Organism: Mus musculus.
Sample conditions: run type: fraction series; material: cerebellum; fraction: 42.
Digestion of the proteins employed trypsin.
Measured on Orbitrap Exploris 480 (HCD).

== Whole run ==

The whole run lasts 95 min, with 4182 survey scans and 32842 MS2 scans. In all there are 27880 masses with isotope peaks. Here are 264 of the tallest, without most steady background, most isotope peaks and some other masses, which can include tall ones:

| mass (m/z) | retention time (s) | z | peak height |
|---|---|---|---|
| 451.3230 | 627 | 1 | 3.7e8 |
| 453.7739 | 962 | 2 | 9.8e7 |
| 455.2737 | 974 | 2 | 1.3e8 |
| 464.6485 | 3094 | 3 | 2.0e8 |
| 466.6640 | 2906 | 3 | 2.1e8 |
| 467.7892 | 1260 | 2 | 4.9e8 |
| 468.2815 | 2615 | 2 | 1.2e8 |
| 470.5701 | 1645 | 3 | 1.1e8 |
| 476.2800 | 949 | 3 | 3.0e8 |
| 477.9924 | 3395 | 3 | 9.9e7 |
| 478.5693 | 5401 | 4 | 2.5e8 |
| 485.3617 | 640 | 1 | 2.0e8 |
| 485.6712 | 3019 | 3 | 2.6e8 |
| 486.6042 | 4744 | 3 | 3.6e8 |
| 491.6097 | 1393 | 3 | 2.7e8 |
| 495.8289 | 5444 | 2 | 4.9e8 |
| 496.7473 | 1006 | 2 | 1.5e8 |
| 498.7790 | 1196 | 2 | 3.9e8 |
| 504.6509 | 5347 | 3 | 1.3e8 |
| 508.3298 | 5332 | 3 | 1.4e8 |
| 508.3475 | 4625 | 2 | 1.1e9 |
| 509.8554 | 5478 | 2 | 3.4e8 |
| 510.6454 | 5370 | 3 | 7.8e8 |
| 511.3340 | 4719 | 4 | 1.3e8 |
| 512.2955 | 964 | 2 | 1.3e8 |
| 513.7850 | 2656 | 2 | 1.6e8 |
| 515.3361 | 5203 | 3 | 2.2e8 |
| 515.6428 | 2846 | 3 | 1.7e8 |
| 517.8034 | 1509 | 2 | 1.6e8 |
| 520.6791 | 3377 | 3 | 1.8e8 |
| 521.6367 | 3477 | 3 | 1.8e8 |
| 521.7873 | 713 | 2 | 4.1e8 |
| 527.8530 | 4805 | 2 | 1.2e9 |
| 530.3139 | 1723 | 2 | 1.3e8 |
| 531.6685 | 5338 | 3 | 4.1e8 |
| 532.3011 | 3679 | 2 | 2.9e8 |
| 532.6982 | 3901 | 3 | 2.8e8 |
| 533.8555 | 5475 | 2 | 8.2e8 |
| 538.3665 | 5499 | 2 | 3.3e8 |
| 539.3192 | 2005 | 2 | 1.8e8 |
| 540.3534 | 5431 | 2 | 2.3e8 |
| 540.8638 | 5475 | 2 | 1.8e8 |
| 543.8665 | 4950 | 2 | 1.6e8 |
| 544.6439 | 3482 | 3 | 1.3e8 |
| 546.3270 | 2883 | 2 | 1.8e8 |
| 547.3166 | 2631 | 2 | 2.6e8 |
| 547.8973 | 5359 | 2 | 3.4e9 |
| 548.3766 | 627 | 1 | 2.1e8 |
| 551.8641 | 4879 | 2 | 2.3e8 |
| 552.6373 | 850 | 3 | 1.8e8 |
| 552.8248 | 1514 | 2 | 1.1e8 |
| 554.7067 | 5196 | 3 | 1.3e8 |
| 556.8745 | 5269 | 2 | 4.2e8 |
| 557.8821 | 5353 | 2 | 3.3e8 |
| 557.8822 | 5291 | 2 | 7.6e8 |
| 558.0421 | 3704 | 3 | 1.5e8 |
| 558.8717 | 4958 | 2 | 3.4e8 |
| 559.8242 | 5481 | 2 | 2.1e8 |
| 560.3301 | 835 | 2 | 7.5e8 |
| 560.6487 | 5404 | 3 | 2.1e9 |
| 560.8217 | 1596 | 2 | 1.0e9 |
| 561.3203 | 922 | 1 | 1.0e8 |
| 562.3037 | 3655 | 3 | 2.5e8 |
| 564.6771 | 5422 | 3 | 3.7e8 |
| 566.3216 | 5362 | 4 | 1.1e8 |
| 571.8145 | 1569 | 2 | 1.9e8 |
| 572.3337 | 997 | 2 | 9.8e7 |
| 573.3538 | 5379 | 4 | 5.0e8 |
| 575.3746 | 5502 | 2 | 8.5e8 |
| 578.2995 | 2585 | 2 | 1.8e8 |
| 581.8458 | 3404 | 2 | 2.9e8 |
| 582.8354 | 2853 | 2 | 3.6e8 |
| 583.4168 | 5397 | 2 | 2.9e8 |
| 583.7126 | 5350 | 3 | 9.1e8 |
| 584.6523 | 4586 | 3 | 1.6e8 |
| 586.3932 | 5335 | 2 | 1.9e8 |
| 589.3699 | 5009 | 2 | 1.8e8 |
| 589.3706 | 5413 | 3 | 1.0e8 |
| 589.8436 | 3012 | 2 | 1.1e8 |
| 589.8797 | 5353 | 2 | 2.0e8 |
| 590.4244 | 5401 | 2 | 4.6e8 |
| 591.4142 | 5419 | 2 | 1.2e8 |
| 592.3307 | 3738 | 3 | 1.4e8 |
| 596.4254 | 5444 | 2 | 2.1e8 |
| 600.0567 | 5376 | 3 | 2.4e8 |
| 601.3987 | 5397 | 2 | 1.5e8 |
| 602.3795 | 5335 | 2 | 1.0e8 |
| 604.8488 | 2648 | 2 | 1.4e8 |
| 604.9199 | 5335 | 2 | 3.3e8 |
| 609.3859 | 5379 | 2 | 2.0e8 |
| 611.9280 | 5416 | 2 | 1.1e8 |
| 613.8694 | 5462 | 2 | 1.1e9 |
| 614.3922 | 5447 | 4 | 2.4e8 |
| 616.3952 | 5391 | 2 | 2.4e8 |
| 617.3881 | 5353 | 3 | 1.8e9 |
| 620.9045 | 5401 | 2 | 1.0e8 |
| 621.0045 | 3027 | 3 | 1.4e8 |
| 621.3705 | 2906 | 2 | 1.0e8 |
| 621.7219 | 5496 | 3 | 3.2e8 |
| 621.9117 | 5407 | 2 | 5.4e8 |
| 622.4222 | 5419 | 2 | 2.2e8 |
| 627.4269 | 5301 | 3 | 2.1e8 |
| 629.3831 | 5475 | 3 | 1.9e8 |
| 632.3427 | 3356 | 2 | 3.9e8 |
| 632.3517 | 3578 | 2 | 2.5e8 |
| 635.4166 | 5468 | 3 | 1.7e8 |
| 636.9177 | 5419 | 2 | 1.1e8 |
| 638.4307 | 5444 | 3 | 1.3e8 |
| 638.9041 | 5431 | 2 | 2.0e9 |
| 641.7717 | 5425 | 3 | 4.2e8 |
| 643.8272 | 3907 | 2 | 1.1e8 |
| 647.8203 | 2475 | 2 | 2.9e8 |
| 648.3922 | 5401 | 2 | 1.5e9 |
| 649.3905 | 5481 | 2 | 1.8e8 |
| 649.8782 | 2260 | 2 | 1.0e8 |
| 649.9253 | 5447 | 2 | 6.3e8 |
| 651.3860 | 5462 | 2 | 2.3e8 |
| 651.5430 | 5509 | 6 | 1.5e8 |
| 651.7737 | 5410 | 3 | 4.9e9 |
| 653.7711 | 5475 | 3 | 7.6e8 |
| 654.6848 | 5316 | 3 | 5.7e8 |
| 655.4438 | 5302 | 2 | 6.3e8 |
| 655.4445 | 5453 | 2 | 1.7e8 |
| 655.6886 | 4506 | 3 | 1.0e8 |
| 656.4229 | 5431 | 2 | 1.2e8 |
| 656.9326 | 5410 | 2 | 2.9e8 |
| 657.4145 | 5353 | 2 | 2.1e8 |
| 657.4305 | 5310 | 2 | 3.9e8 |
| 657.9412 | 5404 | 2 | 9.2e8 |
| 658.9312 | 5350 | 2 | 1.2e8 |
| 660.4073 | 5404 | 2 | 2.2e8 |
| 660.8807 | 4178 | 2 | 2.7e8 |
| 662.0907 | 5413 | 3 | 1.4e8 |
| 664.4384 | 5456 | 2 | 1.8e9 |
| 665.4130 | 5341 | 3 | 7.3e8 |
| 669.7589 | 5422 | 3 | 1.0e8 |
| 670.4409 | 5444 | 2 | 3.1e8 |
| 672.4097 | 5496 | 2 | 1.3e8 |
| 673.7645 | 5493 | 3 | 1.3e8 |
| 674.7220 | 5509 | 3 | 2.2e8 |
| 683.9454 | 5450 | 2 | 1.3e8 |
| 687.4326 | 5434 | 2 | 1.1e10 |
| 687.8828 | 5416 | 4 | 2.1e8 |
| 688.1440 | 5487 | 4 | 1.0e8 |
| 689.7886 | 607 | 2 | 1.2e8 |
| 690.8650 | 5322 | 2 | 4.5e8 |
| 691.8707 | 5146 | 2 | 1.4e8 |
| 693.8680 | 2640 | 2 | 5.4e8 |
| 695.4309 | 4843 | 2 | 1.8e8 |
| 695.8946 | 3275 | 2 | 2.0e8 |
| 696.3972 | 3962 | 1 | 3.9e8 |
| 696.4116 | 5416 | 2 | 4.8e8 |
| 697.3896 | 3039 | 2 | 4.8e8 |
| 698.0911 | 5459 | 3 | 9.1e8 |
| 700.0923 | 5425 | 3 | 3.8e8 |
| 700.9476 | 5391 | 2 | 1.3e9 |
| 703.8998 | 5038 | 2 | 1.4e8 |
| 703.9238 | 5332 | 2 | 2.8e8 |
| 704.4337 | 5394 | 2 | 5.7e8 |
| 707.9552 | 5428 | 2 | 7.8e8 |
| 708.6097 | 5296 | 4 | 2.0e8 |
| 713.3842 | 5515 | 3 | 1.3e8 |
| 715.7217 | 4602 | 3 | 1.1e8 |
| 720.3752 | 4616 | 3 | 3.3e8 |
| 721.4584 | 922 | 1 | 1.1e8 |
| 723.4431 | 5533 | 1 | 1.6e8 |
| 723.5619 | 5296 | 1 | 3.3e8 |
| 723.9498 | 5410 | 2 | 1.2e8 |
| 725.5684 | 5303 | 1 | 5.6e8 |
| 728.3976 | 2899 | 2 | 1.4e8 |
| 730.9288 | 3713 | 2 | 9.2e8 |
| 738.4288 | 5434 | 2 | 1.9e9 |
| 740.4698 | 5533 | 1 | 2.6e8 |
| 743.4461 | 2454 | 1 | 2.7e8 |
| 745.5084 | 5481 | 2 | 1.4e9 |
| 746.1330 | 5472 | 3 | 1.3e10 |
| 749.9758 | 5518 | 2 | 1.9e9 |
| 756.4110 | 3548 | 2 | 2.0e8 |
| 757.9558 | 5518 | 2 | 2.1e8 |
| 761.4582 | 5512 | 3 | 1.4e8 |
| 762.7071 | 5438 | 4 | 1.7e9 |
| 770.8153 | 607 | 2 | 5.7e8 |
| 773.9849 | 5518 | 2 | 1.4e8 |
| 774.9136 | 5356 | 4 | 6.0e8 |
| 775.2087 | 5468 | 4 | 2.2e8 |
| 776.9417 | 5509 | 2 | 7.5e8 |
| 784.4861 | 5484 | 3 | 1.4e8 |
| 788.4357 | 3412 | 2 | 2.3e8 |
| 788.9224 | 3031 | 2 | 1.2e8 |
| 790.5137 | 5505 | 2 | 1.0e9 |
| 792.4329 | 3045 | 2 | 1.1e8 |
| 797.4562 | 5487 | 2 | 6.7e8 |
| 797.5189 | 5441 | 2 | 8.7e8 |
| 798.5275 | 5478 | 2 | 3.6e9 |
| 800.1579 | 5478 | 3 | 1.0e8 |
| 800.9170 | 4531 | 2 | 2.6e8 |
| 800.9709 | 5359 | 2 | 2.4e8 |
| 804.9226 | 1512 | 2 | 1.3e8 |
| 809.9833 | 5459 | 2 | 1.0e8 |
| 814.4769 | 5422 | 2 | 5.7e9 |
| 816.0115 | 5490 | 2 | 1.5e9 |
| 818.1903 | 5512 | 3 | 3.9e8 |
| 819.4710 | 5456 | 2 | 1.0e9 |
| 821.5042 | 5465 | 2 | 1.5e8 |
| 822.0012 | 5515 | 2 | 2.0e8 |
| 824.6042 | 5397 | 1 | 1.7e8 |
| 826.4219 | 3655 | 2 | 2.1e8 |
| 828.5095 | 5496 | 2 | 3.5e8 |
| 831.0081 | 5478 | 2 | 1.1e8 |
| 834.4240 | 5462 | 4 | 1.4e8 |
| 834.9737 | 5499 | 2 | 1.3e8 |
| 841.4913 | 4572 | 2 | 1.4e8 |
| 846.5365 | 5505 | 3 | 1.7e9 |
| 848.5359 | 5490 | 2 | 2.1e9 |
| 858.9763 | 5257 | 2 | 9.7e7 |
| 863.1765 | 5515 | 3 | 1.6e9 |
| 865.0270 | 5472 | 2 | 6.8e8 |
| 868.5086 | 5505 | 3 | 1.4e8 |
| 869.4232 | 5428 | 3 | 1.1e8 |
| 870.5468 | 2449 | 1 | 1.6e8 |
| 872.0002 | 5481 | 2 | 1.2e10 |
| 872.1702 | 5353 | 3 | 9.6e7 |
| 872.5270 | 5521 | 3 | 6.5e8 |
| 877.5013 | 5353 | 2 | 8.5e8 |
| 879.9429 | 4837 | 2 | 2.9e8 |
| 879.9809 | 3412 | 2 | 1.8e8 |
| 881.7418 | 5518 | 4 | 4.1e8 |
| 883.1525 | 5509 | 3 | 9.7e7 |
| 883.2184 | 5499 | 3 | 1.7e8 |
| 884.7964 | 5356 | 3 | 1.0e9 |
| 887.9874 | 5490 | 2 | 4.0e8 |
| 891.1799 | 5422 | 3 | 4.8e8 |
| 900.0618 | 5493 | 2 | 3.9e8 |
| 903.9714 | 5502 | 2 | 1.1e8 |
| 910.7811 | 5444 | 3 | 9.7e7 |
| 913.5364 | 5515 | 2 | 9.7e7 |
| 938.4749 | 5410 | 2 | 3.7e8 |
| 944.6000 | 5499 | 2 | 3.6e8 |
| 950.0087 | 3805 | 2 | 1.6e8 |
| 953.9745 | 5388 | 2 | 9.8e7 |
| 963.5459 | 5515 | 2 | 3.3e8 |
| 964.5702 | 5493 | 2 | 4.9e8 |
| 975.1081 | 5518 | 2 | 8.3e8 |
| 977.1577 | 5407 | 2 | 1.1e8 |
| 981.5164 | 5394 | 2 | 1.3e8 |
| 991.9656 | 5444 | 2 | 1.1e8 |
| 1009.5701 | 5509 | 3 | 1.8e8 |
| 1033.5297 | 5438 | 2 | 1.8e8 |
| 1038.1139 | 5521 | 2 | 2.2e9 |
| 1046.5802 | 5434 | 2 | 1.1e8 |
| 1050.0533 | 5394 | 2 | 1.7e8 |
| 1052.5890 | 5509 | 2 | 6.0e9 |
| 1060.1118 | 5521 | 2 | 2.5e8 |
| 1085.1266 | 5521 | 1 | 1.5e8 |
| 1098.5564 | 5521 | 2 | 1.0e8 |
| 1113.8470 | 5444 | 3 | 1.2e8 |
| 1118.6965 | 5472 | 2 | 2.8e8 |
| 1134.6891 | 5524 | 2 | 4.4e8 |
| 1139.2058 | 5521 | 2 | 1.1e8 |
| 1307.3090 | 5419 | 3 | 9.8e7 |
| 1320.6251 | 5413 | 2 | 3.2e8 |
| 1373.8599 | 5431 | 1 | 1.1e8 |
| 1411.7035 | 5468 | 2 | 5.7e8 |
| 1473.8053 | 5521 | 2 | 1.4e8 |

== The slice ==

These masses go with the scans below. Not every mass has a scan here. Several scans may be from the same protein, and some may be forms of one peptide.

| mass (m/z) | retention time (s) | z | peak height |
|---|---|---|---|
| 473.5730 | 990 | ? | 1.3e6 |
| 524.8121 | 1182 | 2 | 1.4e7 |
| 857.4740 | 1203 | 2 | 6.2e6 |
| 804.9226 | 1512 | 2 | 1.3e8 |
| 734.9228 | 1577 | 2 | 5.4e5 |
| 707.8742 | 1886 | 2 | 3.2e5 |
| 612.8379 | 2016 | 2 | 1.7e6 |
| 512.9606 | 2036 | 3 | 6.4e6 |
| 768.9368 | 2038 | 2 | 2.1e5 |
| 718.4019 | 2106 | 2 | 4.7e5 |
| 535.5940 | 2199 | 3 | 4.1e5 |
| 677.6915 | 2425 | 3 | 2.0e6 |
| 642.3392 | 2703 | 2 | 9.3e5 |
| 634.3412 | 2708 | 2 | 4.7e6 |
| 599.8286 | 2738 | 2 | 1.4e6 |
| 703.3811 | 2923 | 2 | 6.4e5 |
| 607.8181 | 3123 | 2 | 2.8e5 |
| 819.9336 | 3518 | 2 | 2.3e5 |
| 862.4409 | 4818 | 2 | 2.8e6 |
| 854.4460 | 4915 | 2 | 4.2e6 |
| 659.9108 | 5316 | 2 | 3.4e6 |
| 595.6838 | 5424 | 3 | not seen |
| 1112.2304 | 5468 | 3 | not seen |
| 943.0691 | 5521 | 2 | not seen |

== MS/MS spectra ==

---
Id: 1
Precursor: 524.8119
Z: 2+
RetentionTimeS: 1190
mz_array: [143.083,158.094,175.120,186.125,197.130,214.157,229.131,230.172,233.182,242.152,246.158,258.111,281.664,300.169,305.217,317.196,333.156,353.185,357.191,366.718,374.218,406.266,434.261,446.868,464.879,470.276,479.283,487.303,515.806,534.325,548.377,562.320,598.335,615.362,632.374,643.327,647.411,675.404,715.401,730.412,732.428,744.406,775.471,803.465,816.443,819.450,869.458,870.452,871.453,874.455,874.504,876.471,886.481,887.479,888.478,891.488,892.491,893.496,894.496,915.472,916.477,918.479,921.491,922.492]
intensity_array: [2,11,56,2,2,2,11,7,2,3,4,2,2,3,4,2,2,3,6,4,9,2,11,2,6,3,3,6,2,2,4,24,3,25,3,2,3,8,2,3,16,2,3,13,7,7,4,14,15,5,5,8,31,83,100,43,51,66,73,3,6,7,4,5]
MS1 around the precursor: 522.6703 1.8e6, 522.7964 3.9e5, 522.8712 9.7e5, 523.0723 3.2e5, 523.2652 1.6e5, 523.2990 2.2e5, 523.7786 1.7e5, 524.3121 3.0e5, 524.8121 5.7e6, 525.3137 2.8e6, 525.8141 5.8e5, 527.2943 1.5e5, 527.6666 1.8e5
Peptide matches:
- [TMTpro]-EQIGAAR [0.99]
From: Rho GTPase-activating protein 26 (Arhgap26, Q6ZQ82)
Explained peaks: y1 = 175.120, y2 = 246.158, y3 = 317.196, y4 = 374.218, y5 = 487.303, y6 = 615.362, b1 = 434.261, b2 = 562.320, b3 = 675.404, b4 = 732.428, b5 = 803.465, b6 = 874.504, y1-NH3 = 158.094, y2-NH3 = 229.131, y3-NH3 = 300.169, y4-NH3 = 357.191, y5-NH3 = 470.276, y6-NH3 = 598.335, b4-NH3 = 715.401, a1 = 406.266, a2 = 534.325, a3 = 647.411, a5 = 775.471, prec-H2O 2+ = 515.806, int. IGA = 242.152, tag ion = 305.217

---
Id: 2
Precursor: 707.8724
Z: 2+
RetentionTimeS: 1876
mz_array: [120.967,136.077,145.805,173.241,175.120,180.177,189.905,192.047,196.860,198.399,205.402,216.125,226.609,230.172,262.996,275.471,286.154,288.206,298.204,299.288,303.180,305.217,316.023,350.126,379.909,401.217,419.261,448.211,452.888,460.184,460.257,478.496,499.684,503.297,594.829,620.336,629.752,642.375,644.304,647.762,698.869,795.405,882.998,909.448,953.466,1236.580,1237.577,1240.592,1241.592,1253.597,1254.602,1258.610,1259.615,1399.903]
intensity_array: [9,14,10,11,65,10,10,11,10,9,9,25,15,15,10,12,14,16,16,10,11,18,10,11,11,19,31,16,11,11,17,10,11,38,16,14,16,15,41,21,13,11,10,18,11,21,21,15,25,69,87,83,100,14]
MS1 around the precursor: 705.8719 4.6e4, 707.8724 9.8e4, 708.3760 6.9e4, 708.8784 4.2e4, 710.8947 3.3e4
Peptide matches:
- [TMTpro]-NSNYESIQR [0.99]
From: Protein phosphatase PTC7 homolog (Pptc7, Q6NVE9)
Explained peaks: y1 = 175.120, y2 = 303.180, y4 = 503.297, y6 = 795.405, y7 = 909.448, b1 = 419.261, b3 = 620.336, y2-NH3 = 286.154, prec-H2O 2+ = 698.869, imm Y = 136.077, tag ion = 305.217

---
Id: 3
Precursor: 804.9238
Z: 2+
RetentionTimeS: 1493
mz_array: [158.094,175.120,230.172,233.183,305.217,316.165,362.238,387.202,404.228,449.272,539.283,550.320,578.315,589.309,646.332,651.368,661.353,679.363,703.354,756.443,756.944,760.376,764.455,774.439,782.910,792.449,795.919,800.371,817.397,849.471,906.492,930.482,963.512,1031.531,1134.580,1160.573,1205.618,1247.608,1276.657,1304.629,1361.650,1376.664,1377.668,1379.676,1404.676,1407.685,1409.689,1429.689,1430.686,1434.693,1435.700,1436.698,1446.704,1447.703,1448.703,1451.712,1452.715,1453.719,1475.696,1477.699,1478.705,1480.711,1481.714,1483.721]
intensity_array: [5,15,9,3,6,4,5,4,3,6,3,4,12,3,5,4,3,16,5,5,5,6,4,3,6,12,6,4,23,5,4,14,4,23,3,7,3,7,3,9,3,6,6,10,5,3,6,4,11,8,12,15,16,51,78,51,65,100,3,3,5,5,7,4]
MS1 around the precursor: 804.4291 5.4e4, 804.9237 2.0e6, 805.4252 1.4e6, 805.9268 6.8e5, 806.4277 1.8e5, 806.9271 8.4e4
Peptide matches:
- [TMTpro]-GSETLGGGGGGAAGTR [0.99]
From: Sodium- and chloride-dependent GABA transporter 3 (Slc6a11, P31650)
Explained peaks: y1 = 175.120, y4 = 404.228, y7 = 589.309, y8 = 646.332, y9 = 703.354, y10 = 760.376, y11 = 817.397, y12 = 930.482, y13 = 1031.531, y14 = 1160.573, y15 = 1247.608, b1 = 362.238, b2 = 449.272, b3 = 578.315, b4 = 679.363, b5 = 792.449, b6 = 849.471, b7 = 906.492, b8 = 963.512, b11 = 1134.580, b12 = 1205.618, b13 = 1276.657, y1-NH3 = 158.094, y3-NH3 = 316.165, y4-NH3 = 387.202, y11-NH3 = 800.371, b4-H2O = 661.353, b5-H2O = 774.439, a3 = 550.320, a4 = 651.368, a5 = 764.455, prec-H2O 2+ = 795.919, tag ion = 305.217

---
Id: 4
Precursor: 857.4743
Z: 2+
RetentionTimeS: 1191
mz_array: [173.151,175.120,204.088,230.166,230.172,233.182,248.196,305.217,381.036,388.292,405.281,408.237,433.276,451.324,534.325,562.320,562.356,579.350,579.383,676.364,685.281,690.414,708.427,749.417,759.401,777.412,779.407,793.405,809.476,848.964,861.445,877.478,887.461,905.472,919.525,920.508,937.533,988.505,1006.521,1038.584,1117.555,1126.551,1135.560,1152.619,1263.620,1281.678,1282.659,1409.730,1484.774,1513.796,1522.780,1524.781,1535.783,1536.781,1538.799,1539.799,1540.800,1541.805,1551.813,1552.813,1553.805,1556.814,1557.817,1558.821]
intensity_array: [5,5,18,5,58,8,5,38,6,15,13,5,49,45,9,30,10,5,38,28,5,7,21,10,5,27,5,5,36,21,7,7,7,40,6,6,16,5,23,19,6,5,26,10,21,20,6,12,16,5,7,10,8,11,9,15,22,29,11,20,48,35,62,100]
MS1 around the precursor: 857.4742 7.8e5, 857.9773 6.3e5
Peptide matches:
- [TMTpro]-QENTQTEQK[TMTpro] [0.99]
From: Kinesin-1 heavy chain (Kif5b, Q61768)
Explained peaks: y1 = 451.324, y2 = 579.383, y3 = 708.427, y4 = 809.476, y5 = 937.533, y6 = 1038.584, y7 = 1152.619, y8 = 1281.678, b1 = 433.276, b2 = 562.320, b3 = 676.364, b4 = 777.412, b5 = 905.472, b6 = 1006.521, b7 = 1135.560, b8 = 1263.620, y2-NH3 = 562.356, y3-H2O = 690.414, y5-H2O = 919.525, y5-NH3 = 920.508, b4-H2O = 759.401, b5-H2O = 887.461, b6-H2O = 988.505, b7-H2O = 1117.555, a1 = 405.281, a2 = 534.325, a4 = 749.417, a5 = 877.478, prec-NH3 2+ = 848.964, tag ion = 305.217

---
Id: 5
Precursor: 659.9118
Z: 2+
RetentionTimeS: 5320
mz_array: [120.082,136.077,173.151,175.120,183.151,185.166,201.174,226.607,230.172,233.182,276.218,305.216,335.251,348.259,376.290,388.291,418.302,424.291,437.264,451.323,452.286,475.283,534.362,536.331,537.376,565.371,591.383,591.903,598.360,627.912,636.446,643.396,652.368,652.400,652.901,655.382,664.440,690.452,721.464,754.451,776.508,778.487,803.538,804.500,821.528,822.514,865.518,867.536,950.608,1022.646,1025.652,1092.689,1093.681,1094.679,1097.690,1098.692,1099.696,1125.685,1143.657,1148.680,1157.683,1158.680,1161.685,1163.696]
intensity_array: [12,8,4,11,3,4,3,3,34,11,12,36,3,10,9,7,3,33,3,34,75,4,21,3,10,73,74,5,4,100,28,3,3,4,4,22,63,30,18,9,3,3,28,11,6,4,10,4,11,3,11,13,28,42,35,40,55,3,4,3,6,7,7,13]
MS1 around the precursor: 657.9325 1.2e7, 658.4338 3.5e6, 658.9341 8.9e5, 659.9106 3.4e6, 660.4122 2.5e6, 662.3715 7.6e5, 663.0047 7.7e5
Peptide matches:
- [TMTpro]-VHGGVNK[TMTpro] [0.98]
From: Tumor protein p73 (Tp73, Q9JJP2)
Explained peaks: y1 = 451.323, y2 = 565.371, y3 = 664.440, y4 = 721.464, y5 = 778.487, b3 = 598.360, b4 = 655.382, b5 = 754.451, a1 = 376.290, tag ion = 305.216

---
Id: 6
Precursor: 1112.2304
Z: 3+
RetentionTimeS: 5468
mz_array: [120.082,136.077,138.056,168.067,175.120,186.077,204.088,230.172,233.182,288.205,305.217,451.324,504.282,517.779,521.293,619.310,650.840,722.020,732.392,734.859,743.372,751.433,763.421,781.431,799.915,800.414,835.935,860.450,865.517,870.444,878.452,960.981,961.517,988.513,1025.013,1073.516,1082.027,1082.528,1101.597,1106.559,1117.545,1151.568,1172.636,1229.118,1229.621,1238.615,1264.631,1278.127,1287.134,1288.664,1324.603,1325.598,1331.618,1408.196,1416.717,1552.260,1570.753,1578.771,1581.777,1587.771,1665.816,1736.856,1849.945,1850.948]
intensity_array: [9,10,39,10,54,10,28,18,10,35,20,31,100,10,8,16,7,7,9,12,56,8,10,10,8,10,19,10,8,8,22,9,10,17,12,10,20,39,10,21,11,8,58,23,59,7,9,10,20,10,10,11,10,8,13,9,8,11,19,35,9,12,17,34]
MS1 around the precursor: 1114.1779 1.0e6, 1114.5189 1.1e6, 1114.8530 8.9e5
Peptide matches:
- [TMTpro]-SELEDRHQADIASYQDAIQQLDSELR [0.99]
From: Neurofilament heavy polypeptide (Nefh, P19246)
Explained peaks: y1 = 175.120, y2 = 288.205, y4 = 504.282, y5 = 619.310, y6 = 732.392, y7 = 860.450, y8 = 988.513, y9 = 1101.597, y10 = 1172.636, y14 = 1665.816, y15 = 1736.856, y16 = 1849.945, y19 2+ = 1082.528, y21 2+ = 1229.118, b2 = 521.293, b4 = 763.421, b5 = 878.452, b6 2+ = 517.779, b10 2+ = 743.372, b11 2+ = 799.915, b16 2+ = 1082.027, b17 2+ = 1117.545, y22-NH3 2+ = 1278.127, b10-NH3 2+ = 734.859, b13-NH3 2+ = 870.444, b16-NH3 2+ = 1073.516, prec-NH3 3+ = 1106.559, imm Y = 136.077, tag ion = 305.217, b11 2+ M+1 = 800.414, y21 2+ M+1 = 1229.621, y16 M+1 = 1850.948

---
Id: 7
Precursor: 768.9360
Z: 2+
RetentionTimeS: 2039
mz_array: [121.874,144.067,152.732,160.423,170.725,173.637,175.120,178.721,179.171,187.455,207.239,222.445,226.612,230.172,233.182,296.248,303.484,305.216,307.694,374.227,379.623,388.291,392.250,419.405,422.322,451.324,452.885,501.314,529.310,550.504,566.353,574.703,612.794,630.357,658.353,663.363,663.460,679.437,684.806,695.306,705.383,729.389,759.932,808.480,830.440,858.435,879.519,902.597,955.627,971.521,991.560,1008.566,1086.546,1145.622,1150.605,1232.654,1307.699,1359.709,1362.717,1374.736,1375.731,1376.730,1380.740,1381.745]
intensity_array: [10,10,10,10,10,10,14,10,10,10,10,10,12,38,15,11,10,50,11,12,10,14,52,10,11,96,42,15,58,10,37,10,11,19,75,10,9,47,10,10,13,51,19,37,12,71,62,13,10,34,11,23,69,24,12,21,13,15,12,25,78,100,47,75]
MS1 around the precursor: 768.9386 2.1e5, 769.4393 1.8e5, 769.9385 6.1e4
Peptide matches:
- [TMTpro]-SHEAELDK[TMTpro] [0.99]
From: Rho GTPase-activating protein 26 (Arhgap26, Q6ZQ82)
Explained peaks: y1 = 451.324, y2 = 566.353, y3 = 679.437, y4 = 808.480, y5 = 879.519, y6 = 1008.566, y7 = 1145.622, b1 = 392.250, b2 = 529.310, b3 = 658.353, b4 = 729.389, b5 = 858.435, b6 = 971.521, b7 = 1086.546, a2 = 501.314, a3 = 630.357, a5 = 830.440, prec-H2O 2+ = 759.932, tag ion = 305.216

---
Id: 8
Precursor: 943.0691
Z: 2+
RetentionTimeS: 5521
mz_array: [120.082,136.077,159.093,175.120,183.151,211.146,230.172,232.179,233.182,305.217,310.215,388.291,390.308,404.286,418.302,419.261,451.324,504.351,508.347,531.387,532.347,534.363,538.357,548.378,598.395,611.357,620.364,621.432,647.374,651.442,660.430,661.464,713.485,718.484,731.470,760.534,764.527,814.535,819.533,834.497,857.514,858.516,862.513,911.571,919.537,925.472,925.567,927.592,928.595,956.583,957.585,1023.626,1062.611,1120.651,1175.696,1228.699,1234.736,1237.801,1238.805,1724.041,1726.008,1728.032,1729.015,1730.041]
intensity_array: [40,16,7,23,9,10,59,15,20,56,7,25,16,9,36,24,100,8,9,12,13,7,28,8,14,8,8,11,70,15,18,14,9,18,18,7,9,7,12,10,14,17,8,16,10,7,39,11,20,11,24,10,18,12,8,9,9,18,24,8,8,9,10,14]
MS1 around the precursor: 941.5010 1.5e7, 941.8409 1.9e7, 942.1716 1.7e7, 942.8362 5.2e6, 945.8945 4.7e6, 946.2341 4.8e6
Peptide matches:
- [TMTpro]-IIEAMGFTGPLK[TMTpro] [0.99]
From: Ubiquinol-cytochrome c reductase complex assembly factor 1 (Uqcc1, Q9CWU6)
Explained peaks: y1 = 451.324, y3 = 661.464, y4 = 718.484, y5 = 819.533, y7 = 1023.626, b1 = 418.302, b2 = 531.387, b3 = 660.430, b4 = 731.470, b5 = 862.513, b6 = 919.537, a1 = 390.308, imm F = 120.082, tag ion = 305.217

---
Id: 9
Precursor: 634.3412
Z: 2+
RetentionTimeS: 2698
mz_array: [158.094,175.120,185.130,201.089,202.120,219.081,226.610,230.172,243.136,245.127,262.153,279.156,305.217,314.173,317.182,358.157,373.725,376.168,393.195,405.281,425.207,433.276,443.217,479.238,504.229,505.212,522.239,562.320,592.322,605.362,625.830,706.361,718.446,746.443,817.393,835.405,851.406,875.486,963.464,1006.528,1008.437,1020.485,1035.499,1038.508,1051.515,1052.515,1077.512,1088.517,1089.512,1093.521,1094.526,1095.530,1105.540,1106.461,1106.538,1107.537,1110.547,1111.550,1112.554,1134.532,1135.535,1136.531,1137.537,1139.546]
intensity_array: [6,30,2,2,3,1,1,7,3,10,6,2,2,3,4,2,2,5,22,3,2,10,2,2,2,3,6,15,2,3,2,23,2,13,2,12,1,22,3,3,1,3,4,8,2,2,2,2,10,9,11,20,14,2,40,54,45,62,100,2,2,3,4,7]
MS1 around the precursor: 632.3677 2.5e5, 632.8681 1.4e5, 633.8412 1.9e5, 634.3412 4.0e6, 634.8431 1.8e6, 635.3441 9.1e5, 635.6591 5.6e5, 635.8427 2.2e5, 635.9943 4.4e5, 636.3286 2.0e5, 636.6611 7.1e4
Peptide matches:
- [TMTpro]-QEALEMSR [0.99]
From: Mitochondrial disaggregase (Clpb, Q60649)
Explained peaks: y1 = 175.120, y2 = 262.153, y3 = 393.195, y4 = 522.239, y6 = 706.361, y7 = 835.405, b1 = 433.276, b2 = 562.320, b4 = 746.443, b5 = 875.486, b6 = 1006.528, y1-NH3 = 158.094, y2-NH3 = 245.127, y3-NH3 = 376.168, y4-H2O = 504.229, y4-NH3 = 505.212, y7-H2O = 817.393, a1 = 405.281, a3 = 605.362, a4 = 718.446, prec-NH3 2+ = 625.830, int. EAL = 314.173, int. EALE = 443.217, tag ion = 305.217

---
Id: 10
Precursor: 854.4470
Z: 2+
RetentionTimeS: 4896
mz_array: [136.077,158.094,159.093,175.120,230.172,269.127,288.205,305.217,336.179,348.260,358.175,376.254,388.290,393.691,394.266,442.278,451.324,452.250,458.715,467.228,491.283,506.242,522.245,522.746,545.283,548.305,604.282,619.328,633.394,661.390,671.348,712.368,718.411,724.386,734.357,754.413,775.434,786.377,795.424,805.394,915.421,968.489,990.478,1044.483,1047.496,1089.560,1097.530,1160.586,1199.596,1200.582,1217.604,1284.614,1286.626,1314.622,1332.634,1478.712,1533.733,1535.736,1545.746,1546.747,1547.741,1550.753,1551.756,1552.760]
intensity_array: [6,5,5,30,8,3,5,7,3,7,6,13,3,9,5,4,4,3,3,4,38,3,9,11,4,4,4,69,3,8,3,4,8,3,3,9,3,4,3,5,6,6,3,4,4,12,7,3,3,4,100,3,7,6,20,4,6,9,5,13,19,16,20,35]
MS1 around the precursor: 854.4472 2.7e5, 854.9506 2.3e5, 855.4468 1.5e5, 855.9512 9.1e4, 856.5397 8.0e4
Peptide matches:
- [TMTpro]-ADGLGGQADLMAER [0.99]
From: Synaptic vesicle glycoprotein 2B (Sv2b, Q8BG39)
Explained peaks: y1 = 175.120, y4 = 506.242, y5 = 619.328, y6 = 734.357, y7 = 805.394, y8 2+ = 467.228, y9 = 990.478, y10 = 1047.496, y11 = 1160.586, y12 = 1217.604, y13 = 1332.634, b1 = 376.254, b2 = 491.283, b3 = 548.305, b4 = 661.390, b5 = 718.411, b6 = 775.434, b9 = 1089.560, y1-NH3 = 158.094, y3-NH3 = 358.175, y8-NH3 2+ = 458.715, y12-H2O = 1199.596, y12-NH3 = 1200.582, y13-H2O = 1314.622, a1 = 348.260, a4 = 633.394, tag ion = 305.217

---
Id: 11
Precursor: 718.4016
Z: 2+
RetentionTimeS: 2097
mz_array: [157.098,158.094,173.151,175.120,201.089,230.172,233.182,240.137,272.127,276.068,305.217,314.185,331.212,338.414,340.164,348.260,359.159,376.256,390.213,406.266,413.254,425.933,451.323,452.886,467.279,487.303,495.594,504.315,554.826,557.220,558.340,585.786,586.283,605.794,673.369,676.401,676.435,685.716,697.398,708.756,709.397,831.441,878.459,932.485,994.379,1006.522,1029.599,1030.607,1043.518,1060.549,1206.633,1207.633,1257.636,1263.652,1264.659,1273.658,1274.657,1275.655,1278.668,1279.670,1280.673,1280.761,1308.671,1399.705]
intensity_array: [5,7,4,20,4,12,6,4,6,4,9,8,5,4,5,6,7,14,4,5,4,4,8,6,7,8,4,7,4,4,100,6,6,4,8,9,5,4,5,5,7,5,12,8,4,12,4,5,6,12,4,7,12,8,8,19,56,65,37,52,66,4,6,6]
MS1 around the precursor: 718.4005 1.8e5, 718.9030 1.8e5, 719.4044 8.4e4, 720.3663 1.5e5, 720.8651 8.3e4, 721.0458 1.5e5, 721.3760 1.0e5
Peptide matches:
- [TMTpro]-AQTASDAGVGVR [0.99]
From: Endoribonuclease Dicer (Dicer1, Q8R418)
Explained peaks: y1 = 175.120, y3 = 331.212, y5 = 487.303, y6 = 558.340, y7 = 673.369, y9 = 831.441, y10 = 932.485, y11 = 1060.549, b1 = 376.256, b2 = 504.315, b4 = 676.401, b6 = 878.459, b8 = 1006.522, y1-NH3 = 158.094, y3-NH3 = 314.185, y4-NH3 = 413.254, y11-NH3 = 1043.518, a1 = 348.260, prec-H2O 2+ = 709.397, tag ion = 305.217

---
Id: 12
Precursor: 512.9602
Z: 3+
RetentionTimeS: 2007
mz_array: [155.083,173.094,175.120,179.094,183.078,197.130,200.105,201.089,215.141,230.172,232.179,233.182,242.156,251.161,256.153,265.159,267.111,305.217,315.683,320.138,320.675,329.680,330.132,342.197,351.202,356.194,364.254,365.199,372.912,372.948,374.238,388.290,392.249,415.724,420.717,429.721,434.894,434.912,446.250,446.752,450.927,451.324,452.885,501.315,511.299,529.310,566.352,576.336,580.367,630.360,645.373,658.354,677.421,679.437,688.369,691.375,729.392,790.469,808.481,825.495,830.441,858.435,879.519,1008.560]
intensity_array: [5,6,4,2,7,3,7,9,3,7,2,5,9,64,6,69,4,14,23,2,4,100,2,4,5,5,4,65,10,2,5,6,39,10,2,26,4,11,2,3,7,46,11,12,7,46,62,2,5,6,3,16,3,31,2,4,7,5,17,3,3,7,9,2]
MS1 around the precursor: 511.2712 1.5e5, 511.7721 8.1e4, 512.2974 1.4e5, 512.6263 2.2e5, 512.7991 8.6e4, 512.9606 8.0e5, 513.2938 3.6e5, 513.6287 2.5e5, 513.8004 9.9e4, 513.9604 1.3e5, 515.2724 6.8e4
The same neutral mass as scan 7, in a different charge state. Recurring here: that scan's b4, b5, y1, y2, y3, y4, y5 and y6.
Peptide matches:
- [TMTpro]-SHEAELDK[TMTpro] [0.99]
From: Rho GTPase-activating protein 26 (Arhgap26, Q6ZQ82)
Explained peaks: y1 = 451.324, y2 = 566.352, y3 = 679.437, y4 = 808.481, y5 = 879.519, y6 = 1008.560, b1 = 392.249, b2 = 529.310, b2 2+ = 265.159, b3 = 658.354, b3 2+ = 329.680, b4 = 729.392, b4 2+ = 365.199, b5 = 858.435, b5 2+ = 429.721, y4-H2O = 790.469, b2-H2O = 511.299, b2-H2O 2+ = 256.153, b3-H2O 2+ = 320.675, b4-H2O 2+ = 356.194, b5-H2O 2+ = 420.717, a1 = 364.254, a2 = 501.315, a3 = 630.360, a5 = 830.441, int. EA-CO = 173.094, int. EA-H2O = 183.078, int. EA = 201.089, int. HE = 267.111, int. EAE = 330.132, tag ion = 305.217

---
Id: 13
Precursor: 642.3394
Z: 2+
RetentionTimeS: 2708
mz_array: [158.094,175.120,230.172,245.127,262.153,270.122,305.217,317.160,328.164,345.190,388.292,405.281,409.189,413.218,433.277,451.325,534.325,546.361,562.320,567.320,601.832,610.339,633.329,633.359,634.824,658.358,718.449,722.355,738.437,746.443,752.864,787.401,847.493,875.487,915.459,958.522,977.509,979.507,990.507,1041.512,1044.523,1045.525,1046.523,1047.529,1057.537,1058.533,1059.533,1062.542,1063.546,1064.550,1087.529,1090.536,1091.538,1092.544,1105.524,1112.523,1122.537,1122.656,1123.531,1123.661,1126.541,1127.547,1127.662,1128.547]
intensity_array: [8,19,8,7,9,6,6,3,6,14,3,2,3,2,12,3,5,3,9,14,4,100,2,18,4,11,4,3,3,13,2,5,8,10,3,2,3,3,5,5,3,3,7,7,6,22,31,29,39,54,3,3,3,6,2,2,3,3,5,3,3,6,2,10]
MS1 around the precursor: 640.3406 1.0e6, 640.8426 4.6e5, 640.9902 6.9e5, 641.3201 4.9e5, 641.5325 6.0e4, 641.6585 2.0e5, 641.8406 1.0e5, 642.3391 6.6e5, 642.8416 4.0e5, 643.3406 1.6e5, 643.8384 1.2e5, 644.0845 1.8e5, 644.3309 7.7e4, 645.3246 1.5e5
Against scan 9, the neutral mass is about 16.00 Da heavier. Shared peaks include that scan's b1, b2, b4, b5, y1 and y2. Moved by the same mass: scan 9's y3 to 409.189, y6 to 722.355.
Peptide matches:
- [TMTpro]-QEALEM[Oxidation]SR [0.99]
From: Mitochondrial disaggregase (Clpb, Q60649)
Explained peaks: y1 = 175.120, y2 = 262.153, y3 = 409.189, y6 = 722.355, b1 = 433.277, b2 = 562.320, b3 = 633.359, b4 = 746.443, b5 = 875.487, y1-NH3 = 158.094, y2-NH3 = 245.127, y3-CH4SO = 345.190, y5-H2O 2+ = 317.160, y6-CH4SO = 658.358, y7-CH4SO = 787.401, b6-CH4SO = 958.522, b7-H2O = 1091.538, a1 = 405.281, a2 = 534.325, a4 = 718.449, a5 = 847.493, prec-CH4SO 2+ = 610.339, prec-H2O 2+ = 633.329, tag ion = 305.217

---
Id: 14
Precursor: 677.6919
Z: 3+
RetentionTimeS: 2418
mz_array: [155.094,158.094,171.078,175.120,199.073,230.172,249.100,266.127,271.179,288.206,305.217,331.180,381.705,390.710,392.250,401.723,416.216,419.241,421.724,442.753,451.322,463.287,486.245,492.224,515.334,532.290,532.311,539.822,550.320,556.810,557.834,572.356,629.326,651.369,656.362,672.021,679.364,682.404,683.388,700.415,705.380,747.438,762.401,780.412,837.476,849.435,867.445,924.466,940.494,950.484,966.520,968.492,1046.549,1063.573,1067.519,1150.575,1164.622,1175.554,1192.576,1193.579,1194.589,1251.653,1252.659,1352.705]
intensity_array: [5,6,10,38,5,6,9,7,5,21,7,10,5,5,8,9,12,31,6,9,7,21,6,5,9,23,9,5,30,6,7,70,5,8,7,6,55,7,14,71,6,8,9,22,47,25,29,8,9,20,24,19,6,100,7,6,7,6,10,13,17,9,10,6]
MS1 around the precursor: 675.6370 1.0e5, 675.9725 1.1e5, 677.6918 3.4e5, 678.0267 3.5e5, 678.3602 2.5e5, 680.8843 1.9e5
Peptide matches:
- [TMTpro]-SASETSTPEHQGGGLLR [0.99]
From: Fibronectin type III domain-containing protein 5 (Fndc5, Q8K4Z2)
Explained peaks: y1 = 175.120, y2 = 288.206, y5 = 515.334, y6 = 572.356, y7 = 700.415, y8 = 837.476, y8 2+ = 419.241, y9 = 966.520, y10 = 1063.573, y10 2+ = 532.290, y11 = 1164.622, y12 = 1251.653, y13 = 1352.705, b1 = 392.250, b2 = 463.287, b3 = 550.320, b4 = 679.364, b5 = 780.412, b6 = 867.445, b7 = 968.492, b9 = 1194.589, y1-NH3 = 158.094, y2-NH3 = 271.179, y7-NH3 = 683.388, y10-NH3 = 1046.549, b3-H2O = 532.311, b5-H2O = 762.401, b6-H2O = 849.435, b7-H2O = 950.484, a4 = 651.369, a7 = 940.494, prec-NH3 3+ = 672.021, int. HQ = 266.127, int. PEHQ = 492.224, tag ion = 305.217, y12 M+1 = 1252.659

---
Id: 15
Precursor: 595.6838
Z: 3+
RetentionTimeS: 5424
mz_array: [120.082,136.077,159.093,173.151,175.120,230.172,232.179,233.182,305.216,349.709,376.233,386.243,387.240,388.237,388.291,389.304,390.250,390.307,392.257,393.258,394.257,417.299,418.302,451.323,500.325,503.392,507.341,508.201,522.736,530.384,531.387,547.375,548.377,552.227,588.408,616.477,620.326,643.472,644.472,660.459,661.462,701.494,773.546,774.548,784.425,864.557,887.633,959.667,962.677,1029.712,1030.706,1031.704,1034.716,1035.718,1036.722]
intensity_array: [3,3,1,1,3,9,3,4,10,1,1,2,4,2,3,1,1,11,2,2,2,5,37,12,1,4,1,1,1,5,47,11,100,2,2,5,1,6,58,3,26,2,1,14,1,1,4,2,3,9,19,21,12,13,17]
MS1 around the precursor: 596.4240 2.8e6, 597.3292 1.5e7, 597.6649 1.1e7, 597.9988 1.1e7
Peptide matches:
- [TMTpro]-LLGLYHSMDK[TMTpro] [0.99]
From: N-alpha-acetyltransferase 25, NatB auxiliary subunit (Naa25, Q8BWZ3)
Explained peaks: y1 = 451.323, y4 = 784.425, b1 = 418.302, b2 = 531.387, b3 = 588.408, b4 = 701.494, b5 = 864.557, a1 = 390.307, a2 = 503.392, imm Y = 136.077, tag ion = 305.216

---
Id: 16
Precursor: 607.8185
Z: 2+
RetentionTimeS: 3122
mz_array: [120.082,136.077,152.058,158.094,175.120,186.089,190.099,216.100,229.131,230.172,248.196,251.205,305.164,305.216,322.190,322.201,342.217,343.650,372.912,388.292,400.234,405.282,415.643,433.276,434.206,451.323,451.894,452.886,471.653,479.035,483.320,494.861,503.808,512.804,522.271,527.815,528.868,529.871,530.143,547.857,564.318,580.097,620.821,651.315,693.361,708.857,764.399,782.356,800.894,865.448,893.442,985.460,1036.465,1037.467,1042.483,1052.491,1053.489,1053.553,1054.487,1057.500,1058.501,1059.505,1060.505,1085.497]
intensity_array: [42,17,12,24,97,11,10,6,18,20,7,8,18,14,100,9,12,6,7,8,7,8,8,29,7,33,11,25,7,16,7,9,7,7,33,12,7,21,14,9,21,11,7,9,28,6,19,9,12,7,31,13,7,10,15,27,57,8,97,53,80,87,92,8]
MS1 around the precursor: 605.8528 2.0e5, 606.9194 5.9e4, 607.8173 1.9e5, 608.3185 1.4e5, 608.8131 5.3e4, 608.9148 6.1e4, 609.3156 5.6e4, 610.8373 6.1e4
Peptide matches:
- [TMTpro]-QMEAEFR [0.99]
From: Endoribonuclease Dicer (Dicer1, Q8R418)
Explained peaks: y1 = 175.120, y2 = 322.190, y4 = 522.271, y5 = 651.315, y6 = 782.356, b1 = 433.276, b2 = 564.318, b3 = 693.361, b4 = 764.399, b5 = 893.442, y1-NH3 = 158.094, y2-NH3 = 305.164, y3-NH3 = 434.206, a1 = 405.282, a5 = 865.448, imm F = 120.082, tag ion = 305.216

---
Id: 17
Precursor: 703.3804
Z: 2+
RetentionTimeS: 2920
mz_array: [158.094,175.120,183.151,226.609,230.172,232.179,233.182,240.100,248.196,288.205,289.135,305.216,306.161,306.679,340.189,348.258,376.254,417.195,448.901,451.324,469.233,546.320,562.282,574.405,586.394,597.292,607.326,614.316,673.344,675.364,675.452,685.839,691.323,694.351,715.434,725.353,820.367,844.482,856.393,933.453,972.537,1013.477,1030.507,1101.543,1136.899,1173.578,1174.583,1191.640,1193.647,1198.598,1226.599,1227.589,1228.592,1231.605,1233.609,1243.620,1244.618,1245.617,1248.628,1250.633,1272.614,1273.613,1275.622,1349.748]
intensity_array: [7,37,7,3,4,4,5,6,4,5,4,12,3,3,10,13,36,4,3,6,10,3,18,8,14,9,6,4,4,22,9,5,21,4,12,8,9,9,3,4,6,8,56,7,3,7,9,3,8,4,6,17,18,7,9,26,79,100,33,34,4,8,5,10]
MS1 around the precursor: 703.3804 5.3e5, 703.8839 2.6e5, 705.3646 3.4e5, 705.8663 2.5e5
Peptide matches:
- [TMTpro]-APLEEQQMR [0.99]
From: Regulating synaptic membrane exocytosis 1 (Rims1, F6VBV0)
Explained peaks: y1 = 175.120, y2 = 306.161, y4 = 562.282, y5 = 691.323, y6 = 820.367, y7 = 933.453, y8 = 1030.507, b1 = 376.254, b3 = 586.394, b4 = 715.434, b5 = 844.482, b6 = 972.537, y1-NH3 = 158.094, y2-NH3 = 289.135, y3-NH3 = 417.195, y8-NH3 = 1013.477, a1 = 348.258, int. PLE = 340.189, int. PLEE = 469.233, int. PLEEQ = 597.292, int. PLEEQQ = 725.353, tag ion = 305.216

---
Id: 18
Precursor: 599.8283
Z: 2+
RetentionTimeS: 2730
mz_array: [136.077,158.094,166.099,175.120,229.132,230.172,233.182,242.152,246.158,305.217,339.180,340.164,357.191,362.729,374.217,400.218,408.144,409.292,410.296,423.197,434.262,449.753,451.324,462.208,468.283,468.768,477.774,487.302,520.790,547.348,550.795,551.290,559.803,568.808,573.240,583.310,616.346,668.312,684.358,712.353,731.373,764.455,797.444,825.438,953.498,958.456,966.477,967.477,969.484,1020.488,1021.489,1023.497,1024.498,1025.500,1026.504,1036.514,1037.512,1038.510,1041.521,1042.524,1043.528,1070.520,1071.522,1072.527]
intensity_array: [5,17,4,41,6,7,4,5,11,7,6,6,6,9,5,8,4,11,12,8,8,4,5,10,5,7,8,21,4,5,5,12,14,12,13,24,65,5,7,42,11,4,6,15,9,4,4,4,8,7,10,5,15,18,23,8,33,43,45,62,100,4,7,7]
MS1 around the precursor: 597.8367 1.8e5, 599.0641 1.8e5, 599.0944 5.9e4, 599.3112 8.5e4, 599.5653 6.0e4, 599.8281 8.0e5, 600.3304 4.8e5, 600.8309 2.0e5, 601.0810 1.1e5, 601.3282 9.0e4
Peptide matches:
- [TMTpro]-YDELQAR [0.99]
From: Golgin subfamily A member 3 (Golga3, P55937)
Explained peaks: y1 = 175.120, y2 = 246.158, y3 = 374.217, y4 = 487.302, y5 = 616.346, y6 = 731.373, b1 = 468.283, b2 = 583.310, b3 = 712.353, b4 = 825.438, b5 = 953.498, y1-NH3 = 158.094, y2-NH3 = 229.132, y3-NH3 = 357.191, a3 = 684.358, a4 = 797.444, imm Y = 136.077, tag ion = 305.217

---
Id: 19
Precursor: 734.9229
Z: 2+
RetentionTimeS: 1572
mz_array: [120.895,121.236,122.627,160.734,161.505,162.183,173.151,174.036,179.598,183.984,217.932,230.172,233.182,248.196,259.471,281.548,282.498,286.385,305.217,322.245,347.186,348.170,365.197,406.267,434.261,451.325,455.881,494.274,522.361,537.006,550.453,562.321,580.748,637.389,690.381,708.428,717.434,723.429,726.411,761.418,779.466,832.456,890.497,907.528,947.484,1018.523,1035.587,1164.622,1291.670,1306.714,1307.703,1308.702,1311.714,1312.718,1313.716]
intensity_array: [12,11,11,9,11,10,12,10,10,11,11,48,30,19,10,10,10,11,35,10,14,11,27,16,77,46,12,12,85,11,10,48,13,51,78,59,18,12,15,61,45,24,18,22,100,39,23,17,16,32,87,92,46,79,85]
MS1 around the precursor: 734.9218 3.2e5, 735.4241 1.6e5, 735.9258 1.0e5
Peptide matches:
- [TMTpro]-EQQAADAK[TMTpro] [0.99]
From: ADP-ribosylation factor GTPase-activating protein 2 (Arfgap2, Q99K28)
Explained peaks: y1 = 451.325, y2 = 522.361, y3 = 637.389, y4 = 708.428, y5 = 779.466, y6 = 907.528, y7 = 1035.587, b1 = 434.261, b2 = 562.321, b3 = 690.381, b4 = 761.418, b5 = 832.456, b6 = 947.484, b7 = 1018.523, y6-NH3 = 890.497, a1 = 406.267, prec-NH3 2+ = 726.411, tag ion = 305.217

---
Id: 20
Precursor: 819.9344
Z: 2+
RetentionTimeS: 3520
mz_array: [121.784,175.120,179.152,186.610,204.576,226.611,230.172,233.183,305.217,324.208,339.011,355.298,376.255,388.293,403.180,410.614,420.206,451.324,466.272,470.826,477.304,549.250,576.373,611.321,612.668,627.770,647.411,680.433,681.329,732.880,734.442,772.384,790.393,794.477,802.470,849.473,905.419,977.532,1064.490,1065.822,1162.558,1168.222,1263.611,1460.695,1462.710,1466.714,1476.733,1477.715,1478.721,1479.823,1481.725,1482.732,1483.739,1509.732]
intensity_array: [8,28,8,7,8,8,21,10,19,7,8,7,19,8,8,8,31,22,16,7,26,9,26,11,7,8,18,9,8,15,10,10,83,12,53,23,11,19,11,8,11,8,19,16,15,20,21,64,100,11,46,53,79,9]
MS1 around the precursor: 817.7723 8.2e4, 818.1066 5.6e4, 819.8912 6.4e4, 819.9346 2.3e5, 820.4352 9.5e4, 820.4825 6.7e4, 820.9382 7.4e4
Peptide matches:
- [TMTpro]-ATVASDQIEMNR [0.99]
From: Cytospin-A (Specc1l, Q2KN98)
Explained peaks: y1 = 175.120, y3 = 420.206, y4 = 549.250, y6 = 790.393, y7 = 905.419, y10 = 1162.558, y11 = 1263.611, b1 = 376.255, b2 = 477.304, b3 = 576.373, b4 = 647.411, b5 = 734.442, b6 = 849.473, b7 = 977.532, y3-NH3 = 403.180, y6-H2O = 772.384, tag ion = 305.217

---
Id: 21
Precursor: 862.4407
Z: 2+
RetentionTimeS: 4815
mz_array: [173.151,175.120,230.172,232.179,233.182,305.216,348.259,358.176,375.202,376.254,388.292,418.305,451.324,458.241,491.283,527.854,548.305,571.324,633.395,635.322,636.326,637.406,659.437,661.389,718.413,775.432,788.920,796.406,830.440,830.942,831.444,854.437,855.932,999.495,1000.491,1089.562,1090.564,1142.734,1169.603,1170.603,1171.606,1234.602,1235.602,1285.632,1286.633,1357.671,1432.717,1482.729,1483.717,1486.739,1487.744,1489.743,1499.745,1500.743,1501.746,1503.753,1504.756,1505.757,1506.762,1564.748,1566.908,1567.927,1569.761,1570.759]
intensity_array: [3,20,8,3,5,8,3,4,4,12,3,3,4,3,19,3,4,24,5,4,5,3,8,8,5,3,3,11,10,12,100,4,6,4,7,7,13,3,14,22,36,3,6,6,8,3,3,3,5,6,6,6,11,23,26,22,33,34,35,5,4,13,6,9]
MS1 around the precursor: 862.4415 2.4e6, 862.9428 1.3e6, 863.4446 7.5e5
Compared with scan 10, this peptide measures about 15.99 Da heavier. Recurring here: that scan's b1, b2, b3, b4, b5, b6, b9 and y1. Moved by the same mass: scan 10's y5 to 635.322.
Peptide matches:
- [TMTpro]-ADGLGGQADLM[Oxidation]AER [0.90]
From: Synaptic vesicle glycoprotein 2B (Sv2b, Q8BG39)
Explained peaks: y1 = 175.120, y3 = 375.202, y5 = 635.322, b1 = 376.254, b2 = 491.283, b3 = 548.305, b4 = 661.389, b5 = 718.413, b6 = 775.432, b9 = 1089.562, y3-NH3 = 358.176, y4-CH4SO = 458.241, y5-CH4SO = 571.324, y10-CH4SO = 999.495, y12-CH4SO = 1169.603, a1 = 348.259, a4 = 633.395, prec-CH4SO 2+ = 830.440, tag ion = 305.216, prec-CH4SO 2+ M+1 = 830.942

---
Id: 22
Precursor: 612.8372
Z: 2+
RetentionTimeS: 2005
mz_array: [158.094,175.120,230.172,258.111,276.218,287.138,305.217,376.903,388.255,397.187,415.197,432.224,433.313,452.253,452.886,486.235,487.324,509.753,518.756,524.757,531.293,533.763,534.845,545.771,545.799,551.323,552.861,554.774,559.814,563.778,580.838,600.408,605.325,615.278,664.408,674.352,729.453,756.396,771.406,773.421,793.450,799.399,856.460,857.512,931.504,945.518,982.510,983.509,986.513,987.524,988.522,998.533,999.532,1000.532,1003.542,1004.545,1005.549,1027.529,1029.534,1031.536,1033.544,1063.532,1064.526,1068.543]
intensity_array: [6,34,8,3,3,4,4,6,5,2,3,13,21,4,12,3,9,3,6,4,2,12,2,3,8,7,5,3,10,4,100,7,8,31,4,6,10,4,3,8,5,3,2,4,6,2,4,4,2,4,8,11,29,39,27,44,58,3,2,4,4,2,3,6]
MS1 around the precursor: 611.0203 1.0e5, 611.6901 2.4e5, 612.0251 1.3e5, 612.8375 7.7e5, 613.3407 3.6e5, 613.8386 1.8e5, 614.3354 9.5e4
Peptide matches:
- [TMTpro]-M[Oxidation]VLEQER [0.90]
From: Kinesin-1 heavy chain (Kif5b, Q61768)
Explained peaks: y1 = 175.120, y3 = 432.224, y5 = 674.352, y6 = 773.421, b1 = 452.253, b2 = 551.323, b3 = 664.408, b4 = 793.450, y1-NH3 = 158.094, y2-NH3 = 287.138, y3-NH3 = 415.197, y6-NH3 = 756.396, b2-CH4SO = 487.324, b3-CH4SO = 600.408, b4-CH4SO = 729.453, b5-CH4SO = 857.512, prec-CH4SO 2+ = 580.838, tag ion = 305.217

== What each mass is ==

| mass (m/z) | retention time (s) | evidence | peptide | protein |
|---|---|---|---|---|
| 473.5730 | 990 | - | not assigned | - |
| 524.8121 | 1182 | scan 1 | [TMTpro]-EQIGAAR | Arhgap26 |
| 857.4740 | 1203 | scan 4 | [TMTpro]-QENTQTEQK[TMTpro] | Kif5b |
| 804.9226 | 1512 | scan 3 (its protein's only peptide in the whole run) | [TMTpro]-GSETLGGGGGGAAGTR | Slc6a11 (rests on one peptide) |
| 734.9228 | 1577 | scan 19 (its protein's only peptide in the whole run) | [TMTpro]-EQQAADAK[TMTpro] | Arfgap2 (rests on one peptide) |
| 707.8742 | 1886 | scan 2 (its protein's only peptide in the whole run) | [TMTpro]-NSNYESIQR | Pptc7 (rests on one peptide) |
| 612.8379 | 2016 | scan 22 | [TMTpro]-M[Oxidation]VLEQER | Kif5b |
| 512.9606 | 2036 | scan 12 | [TMTpro]-SHEAELDK[TMTpro] | Arhgap26 |
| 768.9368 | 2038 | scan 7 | [TMTpro]-SHEAELDK[TMTpro] | Arhgap26 |
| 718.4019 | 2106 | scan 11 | [TMTpro]-AQTASDAGVGVR | Dicer1 |
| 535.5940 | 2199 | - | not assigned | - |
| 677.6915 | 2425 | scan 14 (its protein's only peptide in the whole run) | [TMTpro]-SASETSTPEHQGGGLLR | Fndc5 (rests on one peptide) |
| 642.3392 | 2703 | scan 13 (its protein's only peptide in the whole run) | [TMTpro]-QEALEM[Oxidation]SR | Clpb (rests on one peptide) |
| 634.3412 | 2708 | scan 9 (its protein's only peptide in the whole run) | [TMTpro]-QEALEMSR | Clpb (rests on one peptide) |
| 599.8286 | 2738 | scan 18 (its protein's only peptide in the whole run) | [TMTpro]-YDELQAR | Golga3 (rests on one peptide) |
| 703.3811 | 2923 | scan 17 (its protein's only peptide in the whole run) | [TMTpro]-APLEEQQMR | Rims1 (rests on one peptide) |
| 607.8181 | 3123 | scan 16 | [TMTpro]-QMEAEFR | Dicer1 |
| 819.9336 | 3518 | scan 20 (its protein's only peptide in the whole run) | [TMTpro]-ATVASDQIEMNR | Specc1l (rests on one peptide) |
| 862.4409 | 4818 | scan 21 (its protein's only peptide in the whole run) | [TMTpro]-ADGLGGQADLM[Oxidation]AER | Sv2b (rests on one peptide) |
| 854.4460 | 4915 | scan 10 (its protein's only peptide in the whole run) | [TMTpro]-ADGLGGQADLMAER | Sv2b (rests on one peptide) |
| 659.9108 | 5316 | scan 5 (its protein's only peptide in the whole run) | [TMTpro]-VHGGVNK[TMTpro] | Tp73 (rests on one peptide) |
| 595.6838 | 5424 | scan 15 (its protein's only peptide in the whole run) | [TMTpro]-LLGLYHSMDK[TMTpro] | Naa25 (rests on one peptide) |
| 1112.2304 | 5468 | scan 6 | [TMTpro]-SELEDRHQADIASYQDAIQQLDSELR | Nefh |
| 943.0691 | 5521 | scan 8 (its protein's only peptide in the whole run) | [TMTpro]-IIEAMGFTGPLK[TMTpro] | Uqcc1 (rests on one peptide) |

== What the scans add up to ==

- Scans 1, 7 and 12: 2 peptides of Rho GTPase-activating protein 26 (Arhgap26, Q6ZQ82). These scans cover residues 24-31 and 122-128 of its 814 residues.
- Scans 4 and 22: 2 peptides of Kinesin-1 heavy chain (Kif5b, Q61768). These scans cover residues 214-222 and 740-746 of its 963 residues.
- Scans 11 and 16: 2 peptides of Endoribonuclease Dicer (Dicer1, Q8R418). These scans cover residues 493-499 and 1072-1083 of its 1916 residues.